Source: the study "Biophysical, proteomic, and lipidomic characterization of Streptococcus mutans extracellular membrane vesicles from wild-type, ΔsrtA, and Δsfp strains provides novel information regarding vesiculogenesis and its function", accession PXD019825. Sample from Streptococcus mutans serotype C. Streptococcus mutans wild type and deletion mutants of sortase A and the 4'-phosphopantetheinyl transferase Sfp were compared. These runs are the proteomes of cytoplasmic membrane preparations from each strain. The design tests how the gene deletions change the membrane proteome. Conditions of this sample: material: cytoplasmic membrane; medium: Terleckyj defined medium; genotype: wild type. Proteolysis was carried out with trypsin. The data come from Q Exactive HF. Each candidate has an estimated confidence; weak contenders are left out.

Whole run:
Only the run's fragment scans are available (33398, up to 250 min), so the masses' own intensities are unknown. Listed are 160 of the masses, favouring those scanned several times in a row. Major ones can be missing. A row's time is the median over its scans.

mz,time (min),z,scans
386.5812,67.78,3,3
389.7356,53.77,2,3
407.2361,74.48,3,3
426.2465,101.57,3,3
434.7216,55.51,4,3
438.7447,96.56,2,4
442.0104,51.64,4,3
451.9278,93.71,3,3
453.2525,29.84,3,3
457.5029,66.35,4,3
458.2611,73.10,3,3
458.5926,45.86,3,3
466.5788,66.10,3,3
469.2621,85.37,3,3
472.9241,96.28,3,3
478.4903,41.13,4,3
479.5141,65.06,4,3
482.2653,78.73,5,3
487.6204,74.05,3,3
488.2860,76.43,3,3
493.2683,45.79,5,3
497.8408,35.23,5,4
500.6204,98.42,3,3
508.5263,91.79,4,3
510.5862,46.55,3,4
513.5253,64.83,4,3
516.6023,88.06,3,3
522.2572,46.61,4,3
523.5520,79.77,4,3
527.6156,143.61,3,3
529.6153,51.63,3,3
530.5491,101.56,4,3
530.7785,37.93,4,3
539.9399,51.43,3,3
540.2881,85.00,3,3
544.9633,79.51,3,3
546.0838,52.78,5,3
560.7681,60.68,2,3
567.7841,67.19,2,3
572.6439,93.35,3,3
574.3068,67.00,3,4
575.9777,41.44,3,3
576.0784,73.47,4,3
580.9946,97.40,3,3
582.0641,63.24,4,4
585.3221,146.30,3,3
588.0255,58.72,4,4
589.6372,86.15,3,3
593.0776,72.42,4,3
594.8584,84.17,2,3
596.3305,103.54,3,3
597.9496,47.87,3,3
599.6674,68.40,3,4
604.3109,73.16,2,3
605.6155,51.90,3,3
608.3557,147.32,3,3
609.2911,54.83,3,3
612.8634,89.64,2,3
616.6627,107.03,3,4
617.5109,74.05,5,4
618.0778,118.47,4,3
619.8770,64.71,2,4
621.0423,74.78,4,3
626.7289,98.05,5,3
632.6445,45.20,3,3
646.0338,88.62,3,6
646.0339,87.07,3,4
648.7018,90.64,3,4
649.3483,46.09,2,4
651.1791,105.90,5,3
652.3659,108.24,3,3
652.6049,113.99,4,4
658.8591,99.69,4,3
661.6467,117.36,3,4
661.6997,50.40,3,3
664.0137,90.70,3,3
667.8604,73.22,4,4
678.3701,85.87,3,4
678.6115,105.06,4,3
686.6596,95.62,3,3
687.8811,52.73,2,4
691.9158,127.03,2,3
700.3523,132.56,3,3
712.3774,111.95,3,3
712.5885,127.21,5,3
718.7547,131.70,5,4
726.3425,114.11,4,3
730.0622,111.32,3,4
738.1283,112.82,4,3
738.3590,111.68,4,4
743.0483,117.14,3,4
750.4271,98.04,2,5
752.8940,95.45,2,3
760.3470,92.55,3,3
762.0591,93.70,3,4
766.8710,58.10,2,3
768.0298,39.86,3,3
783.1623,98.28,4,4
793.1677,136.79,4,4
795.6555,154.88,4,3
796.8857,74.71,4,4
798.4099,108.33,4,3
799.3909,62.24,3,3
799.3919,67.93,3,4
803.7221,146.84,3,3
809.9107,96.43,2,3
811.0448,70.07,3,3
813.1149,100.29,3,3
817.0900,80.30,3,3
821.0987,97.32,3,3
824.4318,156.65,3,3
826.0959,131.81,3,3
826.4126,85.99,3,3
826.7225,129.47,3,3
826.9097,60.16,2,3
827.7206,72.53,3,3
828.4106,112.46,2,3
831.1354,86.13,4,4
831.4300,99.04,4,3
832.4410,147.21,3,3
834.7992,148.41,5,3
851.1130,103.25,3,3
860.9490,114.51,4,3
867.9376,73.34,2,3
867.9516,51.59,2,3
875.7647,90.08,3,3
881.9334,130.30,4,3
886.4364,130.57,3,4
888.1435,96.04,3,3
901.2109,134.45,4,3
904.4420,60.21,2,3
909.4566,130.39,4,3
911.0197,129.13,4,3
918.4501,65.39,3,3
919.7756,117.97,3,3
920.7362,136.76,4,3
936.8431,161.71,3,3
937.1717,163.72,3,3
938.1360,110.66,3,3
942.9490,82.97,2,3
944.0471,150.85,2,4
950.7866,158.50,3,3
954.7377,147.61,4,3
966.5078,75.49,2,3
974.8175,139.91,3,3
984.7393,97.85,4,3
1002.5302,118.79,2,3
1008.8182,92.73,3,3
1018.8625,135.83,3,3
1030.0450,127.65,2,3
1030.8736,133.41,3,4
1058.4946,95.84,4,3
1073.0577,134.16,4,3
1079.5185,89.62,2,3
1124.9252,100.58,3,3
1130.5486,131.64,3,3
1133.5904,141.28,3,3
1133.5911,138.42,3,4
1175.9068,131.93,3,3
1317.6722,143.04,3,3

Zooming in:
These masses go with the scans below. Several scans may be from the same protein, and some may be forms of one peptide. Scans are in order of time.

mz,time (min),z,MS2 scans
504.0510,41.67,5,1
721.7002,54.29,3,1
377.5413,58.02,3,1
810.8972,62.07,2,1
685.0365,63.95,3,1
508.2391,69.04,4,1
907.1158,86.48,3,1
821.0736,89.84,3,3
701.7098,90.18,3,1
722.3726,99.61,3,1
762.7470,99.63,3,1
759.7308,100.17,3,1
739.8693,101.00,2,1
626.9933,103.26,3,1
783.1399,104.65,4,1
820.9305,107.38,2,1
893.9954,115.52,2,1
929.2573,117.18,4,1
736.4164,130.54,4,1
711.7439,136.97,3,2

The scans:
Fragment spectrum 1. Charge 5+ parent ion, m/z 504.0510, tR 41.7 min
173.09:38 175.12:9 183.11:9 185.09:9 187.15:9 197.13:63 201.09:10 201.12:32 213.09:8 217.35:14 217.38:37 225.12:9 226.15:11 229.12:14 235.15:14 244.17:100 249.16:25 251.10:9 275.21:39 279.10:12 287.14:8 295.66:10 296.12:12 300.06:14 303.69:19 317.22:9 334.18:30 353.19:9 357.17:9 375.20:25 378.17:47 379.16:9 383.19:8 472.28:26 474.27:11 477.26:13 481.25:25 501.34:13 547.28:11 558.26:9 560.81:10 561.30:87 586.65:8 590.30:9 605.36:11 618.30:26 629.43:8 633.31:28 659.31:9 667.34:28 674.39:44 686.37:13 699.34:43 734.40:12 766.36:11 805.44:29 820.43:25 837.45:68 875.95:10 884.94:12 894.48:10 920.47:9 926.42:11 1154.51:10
Fragment assignments: 317.22 y3 +GIK; 501.34 y5 +LA; 629.43 y6 +K; 820.43 y14++; 547.28 y14+++; 884.94 y15++ +E; 590.30 y15+++; 920.47 y16++ +A; 378.17 b3 +VYD; 875.95 y15-H2O++; 558.26 b5-H2O; 659.31 b6-H2O; 235.15 a2
First choice: VYDPTTAESQEDREEHKLAGIK
Estimated probability: 90%
Competing matches: -

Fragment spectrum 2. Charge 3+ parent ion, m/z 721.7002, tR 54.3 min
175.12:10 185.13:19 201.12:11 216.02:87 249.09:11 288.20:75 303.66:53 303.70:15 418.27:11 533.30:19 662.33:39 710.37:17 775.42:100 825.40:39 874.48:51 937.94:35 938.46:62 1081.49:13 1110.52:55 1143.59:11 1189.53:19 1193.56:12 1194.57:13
Fragment assignments: 175.12 y1 +R; 288.20 y2 +L; 775.42 y6; 937.94 b15++
First choice: RLTDRYHSTQEMLQDLR as its M+1 isotope
Estimated probability: 30%
Competing matches: DGRLIGYNTDGFGFFKSLR (15%)
The fragments do not clearly separate these candidates.

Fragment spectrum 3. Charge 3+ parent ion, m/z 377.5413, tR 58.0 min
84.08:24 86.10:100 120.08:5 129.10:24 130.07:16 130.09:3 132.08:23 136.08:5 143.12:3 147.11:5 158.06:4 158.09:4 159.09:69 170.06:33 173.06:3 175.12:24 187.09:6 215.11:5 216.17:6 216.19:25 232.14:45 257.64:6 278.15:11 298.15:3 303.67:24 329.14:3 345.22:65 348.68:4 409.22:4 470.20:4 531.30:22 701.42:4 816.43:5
Fragment assignments: 175.12 y1 +R; 232.14 y2 +G; 345.22 y3 +L; 531.30 y4 +W; 816.43 y7 +DGL; 158.09 b2++ +WK; 215.11 y2-NH3; 257.64 y4-NH3++; 298.15 b2-NH3; 470.20 b4-NH3; 173.06 int(DG); 84.08 Imm-K-NH3; 86.10 Imm-L/I; 159.09 Imm-W
First choice: WKDGLWLGR
Estimated probability: 99%
Competing matches: -

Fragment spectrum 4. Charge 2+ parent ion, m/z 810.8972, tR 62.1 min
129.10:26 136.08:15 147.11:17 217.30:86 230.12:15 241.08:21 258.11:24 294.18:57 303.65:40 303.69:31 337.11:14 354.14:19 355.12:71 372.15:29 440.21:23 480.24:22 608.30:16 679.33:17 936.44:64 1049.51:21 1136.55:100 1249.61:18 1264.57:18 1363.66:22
Fragment assignments: 147.11 y1 +K; 294.18 y2 +F; 480.24 y4 +AD; 608.30 y5 +Q; 679.33 y6 +A; 936.44 y8 +EQ; 1049.51 y9 +L; 1136.55 y10 +S; 1363.66 y12 +NI; 258.11 b2 +QE; 372.15 b3 +N; 129.10 y1-H2O; 241.08 b2-NH3; 354.14 b3-H2O; 355.12 b3-NH3; 230.12 a2
First choice: QENISLEQAQADFK
Estimated probability: 99%
Competing matches: -

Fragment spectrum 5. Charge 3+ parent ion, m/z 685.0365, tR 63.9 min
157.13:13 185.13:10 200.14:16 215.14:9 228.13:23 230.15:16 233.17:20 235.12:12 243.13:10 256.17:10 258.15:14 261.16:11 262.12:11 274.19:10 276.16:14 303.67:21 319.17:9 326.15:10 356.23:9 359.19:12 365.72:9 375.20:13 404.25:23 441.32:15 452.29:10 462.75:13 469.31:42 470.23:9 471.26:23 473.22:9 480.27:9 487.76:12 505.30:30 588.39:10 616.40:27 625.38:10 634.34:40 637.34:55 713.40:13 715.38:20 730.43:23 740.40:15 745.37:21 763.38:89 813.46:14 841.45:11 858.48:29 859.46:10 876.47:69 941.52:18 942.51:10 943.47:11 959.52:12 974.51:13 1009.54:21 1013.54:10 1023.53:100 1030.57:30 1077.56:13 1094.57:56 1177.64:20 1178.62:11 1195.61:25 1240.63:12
Fragment assignments: 276.16 y2 +EK; 404.25 y3 +K; 505.30 y4 +T; 634.34 y5 +E; 763.38 y6 +E; 876.47 y7 +L; 1023.53 y8 +F; 1094.57 y9 +A; 1195.61 y10 +T; 356.23 b3 +KIN; 469.31 b4 +I; 730.43 b6 +FN; 365.72 b6++; 858.48 b7 +Q; 959.52 b8 +T; 480.27 b8++; 1030.57 b9 +A; 1177.64 b10 +F; 258.15 y2-H2O; 745.37 y6-H2O; 452.29 b4-NH3; 713.40 b6-NH3; 841.45 b7-NH3; 941.52 b8-H2O; 942.51 b8-NH3; 471.26 b8-H2O++; 1013.54 b9-NH3; 637.34 b11-NH3++; 441.32 a4; 200.14 int(IN-CO); 215.14 int(LE-CO); 228.13 int(IN); 230.15 int(TK); 233.17 int(IF-CO); 243.13 int(LE); 261.16 int(IF); 262.12 int(FN); 359.19 int(ETK); 375.20 int(NIF); 473.22 int(LEET)
First choice: KINIFNQTAFLEETKEK
Estimated probability: 99%
Competing matches: -

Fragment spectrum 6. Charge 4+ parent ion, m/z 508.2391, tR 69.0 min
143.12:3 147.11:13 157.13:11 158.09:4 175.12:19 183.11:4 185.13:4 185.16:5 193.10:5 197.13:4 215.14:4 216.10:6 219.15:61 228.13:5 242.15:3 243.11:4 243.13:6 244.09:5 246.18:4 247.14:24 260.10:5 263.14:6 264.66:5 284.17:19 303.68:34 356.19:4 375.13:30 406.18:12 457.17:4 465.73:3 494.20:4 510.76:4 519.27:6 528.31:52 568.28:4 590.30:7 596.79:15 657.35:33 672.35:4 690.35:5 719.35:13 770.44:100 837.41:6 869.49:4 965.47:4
Fragment assignments: 147.11 y1 +K; 284.17 y2 +H; 690.35 y5 +YKD; 837.41 y6 +F; 965.47 y7 +Q; 260.10 b2 +MQ; 375.13 b3 +D
First choice: MQDFTSQLNQFYKDHK
Estimated probability: 90%
Competing matches: -
Likely interfering peptide: ALGLKGKDDAELVEALC[Carbamidomethyl]AR, 4+, precursor 508.02. Ions: 175.12 y1; 185.13 b2; 242.15 b3; 406.18 y3; 590.30 y5; 719.35 y6

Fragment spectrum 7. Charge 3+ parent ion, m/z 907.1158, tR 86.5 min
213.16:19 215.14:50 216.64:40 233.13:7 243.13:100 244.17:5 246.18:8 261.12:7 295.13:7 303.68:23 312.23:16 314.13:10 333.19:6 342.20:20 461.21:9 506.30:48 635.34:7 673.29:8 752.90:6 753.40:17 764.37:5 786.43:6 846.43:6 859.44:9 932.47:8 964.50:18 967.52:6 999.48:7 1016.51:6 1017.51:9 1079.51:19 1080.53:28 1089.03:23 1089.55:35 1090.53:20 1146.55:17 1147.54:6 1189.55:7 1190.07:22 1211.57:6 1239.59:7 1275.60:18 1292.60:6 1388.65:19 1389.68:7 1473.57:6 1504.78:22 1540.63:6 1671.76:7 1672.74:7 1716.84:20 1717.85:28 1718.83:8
Fragment assignments: 246.18 y2 +VK; 506.30 y4 +PY; 635.34 y5 +E; 764.37 y6 +E; 964.50 y8 +SI; 1079.51 y9 +D; 1504.78 y13; 752.90 y13++; 1716.84 y15 +PD; 932.47 y16++ +F; 1089.03 y19++ +PSE; 243.13 b2 +LE; 342.20 b3 +V; 1080.53 y19-NH3++; 1147.54 b21-NH3++; 215.14 a2; 233.13 int(PY-CO); 261.12 int(PY); 314.13 int(PSE); 461.21 int(PSEF); 1717.85 y15 M+1
First choice: LEVSNPSEFPDPTKVDSIEEPYVK
Estimated probability: 99%
Competing matches: -

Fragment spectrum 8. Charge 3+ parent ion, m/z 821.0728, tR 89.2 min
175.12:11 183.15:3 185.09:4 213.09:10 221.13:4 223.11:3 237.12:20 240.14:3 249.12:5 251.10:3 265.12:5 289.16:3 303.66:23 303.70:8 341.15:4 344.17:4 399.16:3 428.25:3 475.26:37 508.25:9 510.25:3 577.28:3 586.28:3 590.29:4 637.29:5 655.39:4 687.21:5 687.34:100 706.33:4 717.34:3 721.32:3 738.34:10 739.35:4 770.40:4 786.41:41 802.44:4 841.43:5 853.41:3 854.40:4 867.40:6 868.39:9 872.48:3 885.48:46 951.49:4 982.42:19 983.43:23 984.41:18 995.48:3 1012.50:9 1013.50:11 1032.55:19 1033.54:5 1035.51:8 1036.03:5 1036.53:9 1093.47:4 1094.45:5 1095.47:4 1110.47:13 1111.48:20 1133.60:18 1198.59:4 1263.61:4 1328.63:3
Fragment assignments: none made
First choice: no peptide assigned

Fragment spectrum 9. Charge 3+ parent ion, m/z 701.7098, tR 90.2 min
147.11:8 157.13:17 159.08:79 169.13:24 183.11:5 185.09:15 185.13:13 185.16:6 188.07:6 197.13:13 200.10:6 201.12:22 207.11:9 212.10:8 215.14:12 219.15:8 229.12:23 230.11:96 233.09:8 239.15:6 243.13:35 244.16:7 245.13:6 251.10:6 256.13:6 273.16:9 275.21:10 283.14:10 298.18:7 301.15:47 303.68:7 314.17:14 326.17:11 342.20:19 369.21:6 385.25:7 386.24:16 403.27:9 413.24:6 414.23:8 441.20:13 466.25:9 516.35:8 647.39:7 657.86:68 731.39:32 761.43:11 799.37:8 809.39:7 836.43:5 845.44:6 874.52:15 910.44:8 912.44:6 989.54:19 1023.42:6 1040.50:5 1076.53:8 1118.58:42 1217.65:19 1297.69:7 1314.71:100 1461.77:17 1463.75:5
Fragment assignments: 147.11 y1 +K; 275.21 y2 +K; 403.27 y3 +Q; 516.35 y4 +I; 647.39 y5 +M; 761.43 y6 +N; 874.52 y7 +L; 989.54 y8 +D; 1118.58 y9 +E; 1217.65 y10 +V; 1314.71 y11 +P; 657.86 y11++; 1461.77 y12 +F; 731.39 y12++; 845.44 y14++ +EV; 159.08 b2 +TG; 230.11 b3 +A; 301.15 b4 +A; 414.23 b5 +I; 385.25 y3-H2O; 386.24 y3-NH3; 836.43 y14-H2O++; 212.10 b3-H2O; 283.14 b4-H2O; 273.16 a4; 157.13 int(AI-CO); 169.13 int(PV-CO); 185.13 int(AI); 197.13 int(PV); 200.10 int(GAA); 201.12 int(EV-CO); 215.14 int(IE-CO); 229.12 int(EV); 243.13 int(IE); 245.13 int(FP); 314.17 int(AIE); 326.17 int(PVE); 342.20 int(IEV); 413.24 int(AIEV); 441.20 int(PVED)
First choice: TGAAIEVFPVEDLNMIQKK
Estimated probability: 99%
Competing matches: -

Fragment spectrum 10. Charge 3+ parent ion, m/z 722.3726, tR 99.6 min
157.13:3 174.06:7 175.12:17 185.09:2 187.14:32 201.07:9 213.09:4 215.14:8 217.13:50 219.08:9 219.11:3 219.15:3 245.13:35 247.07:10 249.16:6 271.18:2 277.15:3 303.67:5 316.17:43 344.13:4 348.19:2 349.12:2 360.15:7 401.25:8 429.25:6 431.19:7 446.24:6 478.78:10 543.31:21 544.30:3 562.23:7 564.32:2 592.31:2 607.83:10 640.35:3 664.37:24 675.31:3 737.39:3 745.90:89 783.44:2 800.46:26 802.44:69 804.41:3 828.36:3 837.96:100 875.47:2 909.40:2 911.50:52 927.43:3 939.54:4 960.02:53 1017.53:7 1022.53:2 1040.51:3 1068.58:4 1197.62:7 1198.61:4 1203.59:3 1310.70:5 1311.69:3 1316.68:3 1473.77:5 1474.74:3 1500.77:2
Fragment assignments: 175.12 y1 +R; 800.46 y8; 478.78 y9++ +R; 543.31 y10++ +E; 607.83 y11++ +E; 664.37 y12++ +L; 745.90 y13++ +Y; 802.44 y14++ +I; 837.96 y15++ +A; 911.50 y16++ +F; 960.02 y17++ +P; 640.35 y17+++; 1017.53 y18++ +D; 247.07 b2 +MD; 344.13 b3 +P; 562.23 b5 +FA; 675.31 b6 +I; 271.18 y2-NH3; 939.54 y9-NH3; 1068.58 y10-NH3; 1197.62 y11-NH3; 1310.70 y12-NH3; 1473.77 y13-NH3; 737.39 y13-NH3++; 219.08 a2; 185.09 int(DP-CO); 213.09 int(DP); 217.13 int(PF-CO); 219.11 int(FA); 245.13 int(PF); 249.16 int(IY-CO); 277.15 int(IY); 316.17 int(PFA); 348.19 int(AIY); 360.15 int(DPF); 429.25 int(PFAI); 431.19 int(DPFA); 592.31 int(PFAIY)
First choice: MDPFAIYLEERPGTGSLIR
Estimated probability: 99%
Competing matches: -

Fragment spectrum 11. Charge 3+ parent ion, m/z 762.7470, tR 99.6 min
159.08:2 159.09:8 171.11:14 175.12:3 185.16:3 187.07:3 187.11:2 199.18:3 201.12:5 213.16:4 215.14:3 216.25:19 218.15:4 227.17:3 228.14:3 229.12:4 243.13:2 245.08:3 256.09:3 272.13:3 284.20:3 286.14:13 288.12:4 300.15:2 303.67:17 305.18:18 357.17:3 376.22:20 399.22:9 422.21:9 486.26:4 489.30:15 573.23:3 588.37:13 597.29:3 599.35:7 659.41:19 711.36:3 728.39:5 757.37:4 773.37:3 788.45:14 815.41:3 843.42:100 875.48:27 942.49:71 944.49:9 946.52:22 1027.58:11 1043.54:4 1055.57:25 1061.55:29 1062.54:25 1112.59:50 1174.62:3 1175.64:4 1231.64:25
Fragment assignments: 218.15 y2 +AK; 305.18 y3 +S; 376.22 y4 +A; 489.30 y5 +L; 588.37 y6 +V; 659.41 y7 +A; 788.45 y8 +E; 875.48 y9 +S; 946.52 y10 +A; 1061.55 y11 +D; 1174.62 y12 +L; 1231.64 y13 +G; 486.26 b4; 599.35 b5 +I; 728.39 b6 +E; 843.42 b7 +D; 422.21 b7++; 942.49 b8 +V; 1055.57 b9 +I; 1112.59 b10 +G; 201.12 y2-NH3; 1043.54 y11-H2O; 711.36 b6-NH3; 1027.58 a9; 159.08 int(AS); 171.11 int(IG); 185.16 int(VI-CO); 187.07 int(DA); 213.16 int(VI); 215.14 int(EI-CO); 229.12 int(LD); 243.13 int(EI); 245.08 int(ED); 284.20 int(IGL); 286.14 int(GLD); 288.12 int(ASE); 300.15 int(LDA); 357.17 int(GLDA); 399.22 int(IGLD)
First choice: VRTEIEDVIGLDASEAVLASAK
Estimated probability: 99%
Competing matches: -

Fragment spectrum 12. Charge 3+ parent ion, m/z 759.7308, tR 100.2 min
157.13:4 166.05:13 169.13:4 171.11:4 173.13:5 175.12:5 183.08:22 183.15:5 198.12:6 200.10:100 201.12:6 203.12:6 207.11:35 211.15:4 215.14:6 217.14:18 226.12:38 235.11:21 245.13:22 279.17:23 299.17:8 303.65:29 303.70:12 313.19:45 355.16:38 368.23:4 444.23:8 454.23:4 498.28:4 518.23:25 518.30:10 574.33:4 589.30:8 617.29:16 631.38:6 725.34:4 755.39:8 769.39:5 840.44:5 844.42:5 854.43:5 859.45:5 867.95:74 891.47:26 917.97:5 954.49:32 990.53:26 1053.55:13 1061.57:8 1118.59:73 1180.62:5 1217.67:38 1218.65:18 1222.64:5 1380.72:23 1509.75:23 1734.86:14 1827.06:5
Fragment assignments: 518.30 y4; 631.38 y5 +L; 891.47 y7 +ME; 990.53 y8 +V; 1061.57 y9 +A; 1118.59 y10 +G; 1217.67 y11 +V; 1380.72 y12 +Y; 1509.75 y13 +E; 755.39 y13++; 1734.86 y15 +PQ; 867.95 y15++; 200.10 b2 +AQ; 313.19 b3 +I; 444.23 b4 +M; 859.45 y15-NH3++; 183.08 b2-NH3; 171.11 int(AV); 173.13 int(LS-CO); 198.12 int(PQ-CO); 201.12 int(LS); 217.14 int(IM-CO); 226.12 int(PQ); 245.13 int(IM); 355.16 int(PQE); 518.23 int(PQEY); 617.29 int(PQEYV)
First choice: AQIMVPQEYVGAVMELSQRK
Estimated probability: 99%
Competing matches: -

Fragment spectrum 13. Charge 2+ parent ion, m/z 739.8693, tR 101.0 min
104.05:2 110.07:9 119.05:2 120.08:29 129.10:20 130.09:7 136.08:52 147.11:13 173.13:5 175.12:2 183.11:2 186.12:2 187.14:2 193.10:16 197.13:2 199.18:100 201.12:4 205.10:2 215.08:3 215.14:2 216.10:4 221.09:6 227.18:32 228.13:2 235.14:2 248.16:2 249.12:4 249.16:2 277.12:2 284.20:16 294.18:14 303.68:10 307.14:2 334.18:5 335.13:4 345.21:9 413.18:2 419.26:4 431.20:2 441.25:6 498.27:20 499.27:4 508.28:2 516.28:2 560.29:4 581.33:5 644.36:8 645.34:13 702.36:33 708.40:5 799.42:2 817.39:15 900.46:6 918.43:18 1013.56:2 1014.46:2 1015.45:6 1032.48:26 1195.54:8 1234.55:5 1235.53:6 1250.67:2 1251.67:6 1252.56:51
Fragment assignments: 147.11 y1 +K; 294.18 y2 +F; 441.25 y3 +F; 498.27 y4 +G; 645.34 y5 +F; 702.36 y6 +G; 817.39 y7 +D; 918.43 y8 +T; 1032.48 y9 +N; 1195.54 y10 +Y; 1252.56 y11 +G; 227.18 b2 +LI; 284.20 b3 +G; 129.10 y1-H2O; 130.09 y1-NH3; 1014.46 y9-H2O; 1015.45 y9-NH3; 1234.55 y11-H2O; 1235.53 y11-NH3; 199.18 a2; 193.10 int(GY-CO); 205.10 int(GF); 216.10 int(NT); 221.09 int(GY); 335.13 int(GYN); 120.08 Imm-F; 136.08 Imm-Y
First choice: LIGYNTDGFGFFK
Estimated probability: 99%
Competing matches: -
Likely interfering peptide: LGYVSLEFAQQSNDDYLLTYKYPTK, 4+, precursor 739.87. Ions: 248.16 y2; 334.18 b3; 345.21 y3; 508.28 y4; 1013.56 y8

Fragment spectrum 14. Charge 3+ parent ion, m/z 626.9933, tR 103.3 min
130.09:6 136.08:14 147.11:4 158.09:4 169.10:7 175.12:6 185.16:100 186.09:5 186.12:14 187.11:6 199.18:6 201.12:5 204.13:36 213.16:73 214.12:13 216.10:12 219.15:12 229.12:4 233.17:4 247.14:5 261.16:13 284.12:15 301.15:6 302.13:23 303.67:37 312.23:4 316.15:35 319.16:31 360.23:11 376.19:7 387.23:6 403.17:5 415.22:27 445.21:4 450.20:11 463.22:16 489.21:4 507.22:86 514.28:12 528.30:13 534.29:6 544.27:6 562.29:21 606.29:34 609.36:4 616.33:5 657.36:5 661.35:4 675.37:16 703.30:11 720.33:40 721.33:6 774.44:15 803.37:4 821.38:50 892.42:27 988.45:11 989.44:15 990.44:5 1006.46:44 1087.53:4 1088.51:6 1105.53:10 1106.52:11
Fragment assignments: 147.11 y1 +K; 204.13 y2 +G; 319.16 y3 +D; 450.20 y4 +M; 507.22 y5 +G; 606.29 y6 +V; 720.33 y7 +N; 821.38 y8 +T; 892.42 y9 +A; 1006.46 y10 +N; 1105.53 y11 +V; 213.16 b2 +VL; 312.23 b3 +V; 774.44 b7; 130.09 y1-NH3; 186.12 y2-H2O; 187.11 y2-NH3; 301.15 y3-H2O; 302.13 y3-NH3; 489.21 y5-H2O; 703.30 y7-NH3; 803.37 y8-H2O; 988.45 y10-H2O; 1088.51 y11-NH3; 609.36 b6-H2O; 185.16 a2; 158.09 int(NA-CO); 186.09 int(NA); 201.12 int(DL-CO); 214.12 int(VN); 216.10 int(TN); 219.15 int(FV-CO); 229.12 int(DL); 233.17 int(LF-CO); 247.14 int(FV); 261.16 int(LF); 316.15 int(SDL); 360.23 int(LFV); 376.19 int(DLF); 403.17 int(VGMD); 415.22 int(LVSD); 463.22 int(SDLF)
First choice: VLVSDLFVNATNVGMDGK
Estimated probability: 99%
Competing matches: -

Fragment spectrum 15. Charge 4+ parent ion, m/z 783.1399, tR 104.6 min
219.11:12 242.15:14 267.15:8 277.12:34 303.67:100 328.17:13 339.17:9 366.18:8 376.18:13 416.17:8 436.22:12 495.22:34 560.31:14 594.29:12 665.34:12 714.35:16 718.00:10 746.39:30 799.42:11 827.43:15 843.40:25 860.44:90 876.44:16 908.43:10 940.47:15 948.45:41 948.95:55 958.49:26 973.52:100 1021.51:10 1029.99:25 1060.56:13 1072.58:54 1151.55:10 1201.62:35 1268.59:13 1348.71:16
Fragment assignments: 1268.59 y10; 843.40 y14++; 948.45 y16++ +PI; 1029.99 y17++ +Y; 242.15 b2 +QL; 958.49 b9; 339.17 b3-NH3; 436.22 b4-NH3; 665.34 b6-H2O; 940.47 b9-H2O; 328.17 int(PMV); 948.95 y16++ M+1
First choice: QLNPMVFAGIYPIDSSKYNDMREALEK
Estimated probability: 60%
Competing matches: -
Likely interfering peptide: AFFEVINWNTVAR, 2+, precursor 783.91. Ions: 219.11 b2; 366.18 b3; 495.22 b4; 560.31 y5; 594.29 b5; 746.39 y6; 860.44 y7; 973.52 y8; 1072.58 y9

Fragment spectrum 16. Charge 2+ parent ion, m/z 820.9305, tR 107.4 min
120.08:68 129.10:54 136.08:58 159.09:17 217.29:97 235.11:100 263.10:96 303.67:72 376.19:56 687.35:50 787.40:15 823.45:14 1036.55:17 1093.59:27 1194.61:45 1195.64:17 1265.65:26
Fragment assignments: 1036.55 y10; 1093.59 y11 +G; 1265.65 y13 +AT; 263.10 b2 +DF; 376.19 b3 +L; 129.10 y1-H2O; 235.11 a2; 120.08 Imm-F; 136.08 Imm-Y
First choice: DFLATGDVGYLAASIK
Estimated probability: 90%
Competing matches: -

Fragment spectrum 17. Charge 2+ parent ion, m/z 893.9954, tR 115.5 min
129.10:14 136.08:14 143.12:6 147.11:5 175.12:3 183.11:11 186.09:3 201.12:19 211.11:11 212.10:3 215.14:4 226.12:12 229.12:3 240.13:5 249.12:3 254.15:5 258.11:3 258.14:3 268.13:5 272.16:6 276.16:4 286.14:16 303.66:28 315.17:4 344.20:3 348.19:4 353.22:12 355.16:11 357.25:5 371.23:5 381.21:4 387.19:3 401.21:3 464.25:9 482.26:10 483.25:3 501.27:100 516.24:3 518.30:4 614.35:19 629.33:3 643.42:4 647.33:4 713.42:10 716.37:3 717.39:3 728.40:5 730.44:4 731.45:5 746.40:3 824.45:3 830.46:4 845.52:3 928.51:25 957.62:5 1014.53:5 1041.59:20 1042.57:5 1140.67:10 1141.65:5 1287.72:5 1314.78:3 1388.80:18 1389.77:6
Fragment assignments: 147.11 y1 +K; 276.16 y2 +E; 501.27 y4 +PQ; 614.35 y5 +L; 713.42 y6 +V; 928.51 y8 +SQ; 1041.59 y9 +I; 1140.67 y10 +V; 1287.72 y11 +F; 1388.80 y12 +T; 229.12 b2 +EV; 286.14 b3 +G; 647.33 b6 +ITF; 746.40 b7 +V; 129.10 y1-H2O; 387.19 y3-NH3; 483.25 y4-H2O; 824.45 y7-NH3; 211.11 b2-H2O; 268.13 b3-H2O; 381.21 b4-H2O; 482.26 b5-H2O; 629.33 b6-H2O; 728.40 b7-H2O; 201.12 a2; 258.14 a3; 215.14 int(IT); 226.12 int(PQ); 249.12 int(TF); 254.15 int(GIT-H2O); 258.11 int(QE); 272.16 int(GIT); 315.17 int(SQV); 348.19 int(TFV); 355.16 int(PQE); 371.23 int(VGIT)
First choice: EVGITFVISQVLPQEK
Estimated probability: 90%
Competing matches: -

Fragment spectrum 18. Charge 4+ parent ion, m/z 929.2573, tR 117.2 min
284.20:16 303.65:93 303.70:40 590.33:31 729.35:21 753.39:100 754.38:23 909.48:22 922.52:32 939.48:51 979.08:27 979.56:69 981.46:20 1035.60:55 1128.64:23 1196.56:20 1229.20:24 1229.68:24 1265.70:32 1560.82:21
Fragment assignments: 922.52 y18++; 979.08 y19++ +L; 1035.60 y20++ +L; 1229.20 y24++; 729.35 b8; 939.48 b10 +PI; 1560.82 b31-NH3++; 284.20 int(LLG)
First choice: AATAQGQTPIFVASDGQLLGLITIADKVKNDSAATVK as its M+1 isotope
Estimated probability: 40%
Competing matches: AATAQGQTPIFVASDGQ[Deamidated]LLGLITIADKVKNDSAATVK (15%)
The 1 Da shift has two readings: isotope or deamidation.

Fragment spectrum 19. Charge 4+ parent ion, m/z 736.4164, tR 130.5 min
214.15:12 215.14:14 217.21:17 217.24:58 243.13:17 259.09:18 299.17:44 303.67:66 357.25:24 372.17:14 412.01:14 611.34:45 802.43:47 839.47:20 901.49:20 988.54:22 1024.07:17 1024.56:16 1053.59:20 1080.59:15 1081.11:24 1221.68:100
Fragment assignments: 357.25 y3 +PLK; 1053.59 y10; 1221.68 y12 +PA; 611.34 y12++; 1024.07 y19++; 299.17 b4; 901.49 b17-NH3++; 214.15 a3; 215.14 int(IE-CO); 243.13 int(IE); 259.09 int(EE); 372.17 int(IEE)
First choice: AGIGIEEILEQIVEKVPAPKGDVEAPLK
Estimated probability: 60%
Competing matches: -

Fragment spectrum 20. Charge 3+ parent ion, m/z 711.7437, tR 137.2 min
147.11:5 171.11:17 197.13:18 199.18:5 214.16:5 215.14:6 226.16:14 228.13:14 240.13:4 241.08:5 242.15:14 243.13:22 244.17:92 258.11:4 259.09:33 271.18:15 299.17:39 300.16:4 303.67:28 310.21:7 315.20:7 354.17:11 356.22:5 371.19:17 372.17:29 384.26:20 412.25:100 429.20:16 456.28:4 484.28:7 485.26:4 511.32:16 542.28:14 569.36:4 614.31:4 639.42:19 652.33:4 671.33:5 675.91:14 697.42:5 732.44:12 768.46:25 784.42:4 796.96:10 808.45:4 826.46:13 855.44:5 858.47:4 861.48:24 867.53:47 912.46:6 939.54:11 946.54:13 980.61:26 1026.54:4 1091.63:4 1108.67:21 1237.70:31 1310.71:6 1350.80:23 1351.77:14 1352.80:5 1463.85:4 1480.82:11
Fragment assignments: 147.11 y1 +K; 244.17 y2 +P; 315.20 y3 +A; 511.32 y5 +VP; 639.42 y6 +K; 768.46 y7 +E; 867.53 y8 +V; 980.61 y9 +I; 1108.67 y10 +Q; 1237.70 y11 +E; 1350.80 y12 +L; 675.91 y12++; 732.44 y13++ +I; 796.96 y14++ +E; 946.54 y17++ +GIE; 242.15 b3 +AGI; 299.17 b4 +G; 412.25 b5 +I; 861.48 b16++; 226.16 y2-H2O; 652.33 b7-H2O; 214.16 a3; 271.18 a4; 384.26 a5; 171.11 int(GI); 197.13 int(VP); 215.14 int(IE-CO); 228.13 int(GIG); 241.08 int(EE-H2O); 243.13 int(IE); 258.11 int(EQ); 259.09 int(EE); 300.16 int(GIE); 354.17 int(IEE-H2O); 356.22 int(EIL); 371.19 int(LEQ); 372.17 int(IEE); 429.20 int(GIEE); 484.28 int(ILEQ)
First choice: AGIGIEEILEQIVEKVPAPK
Estimated probability: 99%
Competing matches: -

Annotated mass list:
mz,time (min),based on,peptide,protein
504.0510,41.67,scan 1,VYDPTTAESQEDREEHKLAGIK,copA
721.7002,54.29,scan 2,RLTDRYHSTQEMLQDLR as its M+1 isotope (only a guess),"pknB, if the peptide is right"
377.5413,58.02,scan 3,WKDGLWLGR,glgB
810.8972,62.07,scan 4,QENISLEQAQADFK,copA
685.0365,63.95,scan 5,KINIFNQTAFLEETKEK,aroE
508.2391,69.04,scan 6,MQDFTSQLNQFYKDHK,glgB
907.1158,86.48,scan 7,LEVSNPSEFPDPTKVDSIEEPYVK,lepA
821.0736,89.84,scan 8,unassigned,-
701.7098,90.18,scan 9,TGAAIEVFPVEDLNMIQKK,aroE
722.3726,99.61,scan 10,MDPFAIYLEERPGTGSLIR,glgB
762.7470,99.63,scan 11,VRTEIEDVIGLDASEAVLASAK,lepA
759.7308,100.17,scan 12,AQIMVPQEYVGAVMELSQRK,lepA
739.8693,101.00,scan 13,LIGYNTDGFGFFK,aroE
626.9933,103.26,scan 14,VLVSDLFVNATNVGMDGK,aroE
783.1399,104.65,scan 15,QLNPMVFAGIYPIDSSKYNDMREALEK (uncertain),"lepA, if the peptide is right"
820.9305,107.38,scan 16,DFLATGDVGYLAASIK,lepA
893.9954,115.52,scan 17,EVGITFVISQVLPQEK,copA
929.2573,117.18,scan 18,AATAQGQTPIFVASDGQLLGLITIADKVKNDSAATVK as its M+1 isotope (only a guess),"a variant or close relative of copA, if the peptide is right"
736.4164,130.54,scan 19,AGIGIEEILEQIVEKVPAPKGDVEAPLK (uncertain),"lepA, if the peptide is right"
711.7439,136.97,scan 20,AGIGIEEILEQIVEKVPAPK,lepA

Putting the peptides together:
- Scans 1, 4 and 17: 3 peptides of Copper-exporting P-type ATPase (copA, Q8DVP6). These scans cover residues 69-90, 520-533 and 596-611 of its 742 residues. Scan 18 may belong here too.
- Scans 3, 6 and 10: 3 peptides of 1,4-alpha-glucan branching enzyme GlgB (glgB, Q8DT52). These scans cover residues 99-117, 124-132 and 496-511 of its 628 residues.
- Scans 5, 9, 13 and 14: 4 peptides of Shikimate dehydrogenase (NADP(+)) (aroE, Q8DUW3). These scans cover residues 101-113, 151-167 and 175-211 of its 289 residues.
- Scans 7, 11, 12, 16 and 20: 5 peptides of Elongation factor 4 (lepA, Q8DTF3). These scans cover residues 152-193, 257-272 and 391-434 of its 611 residues. Scans 15 and 19 may belong here too.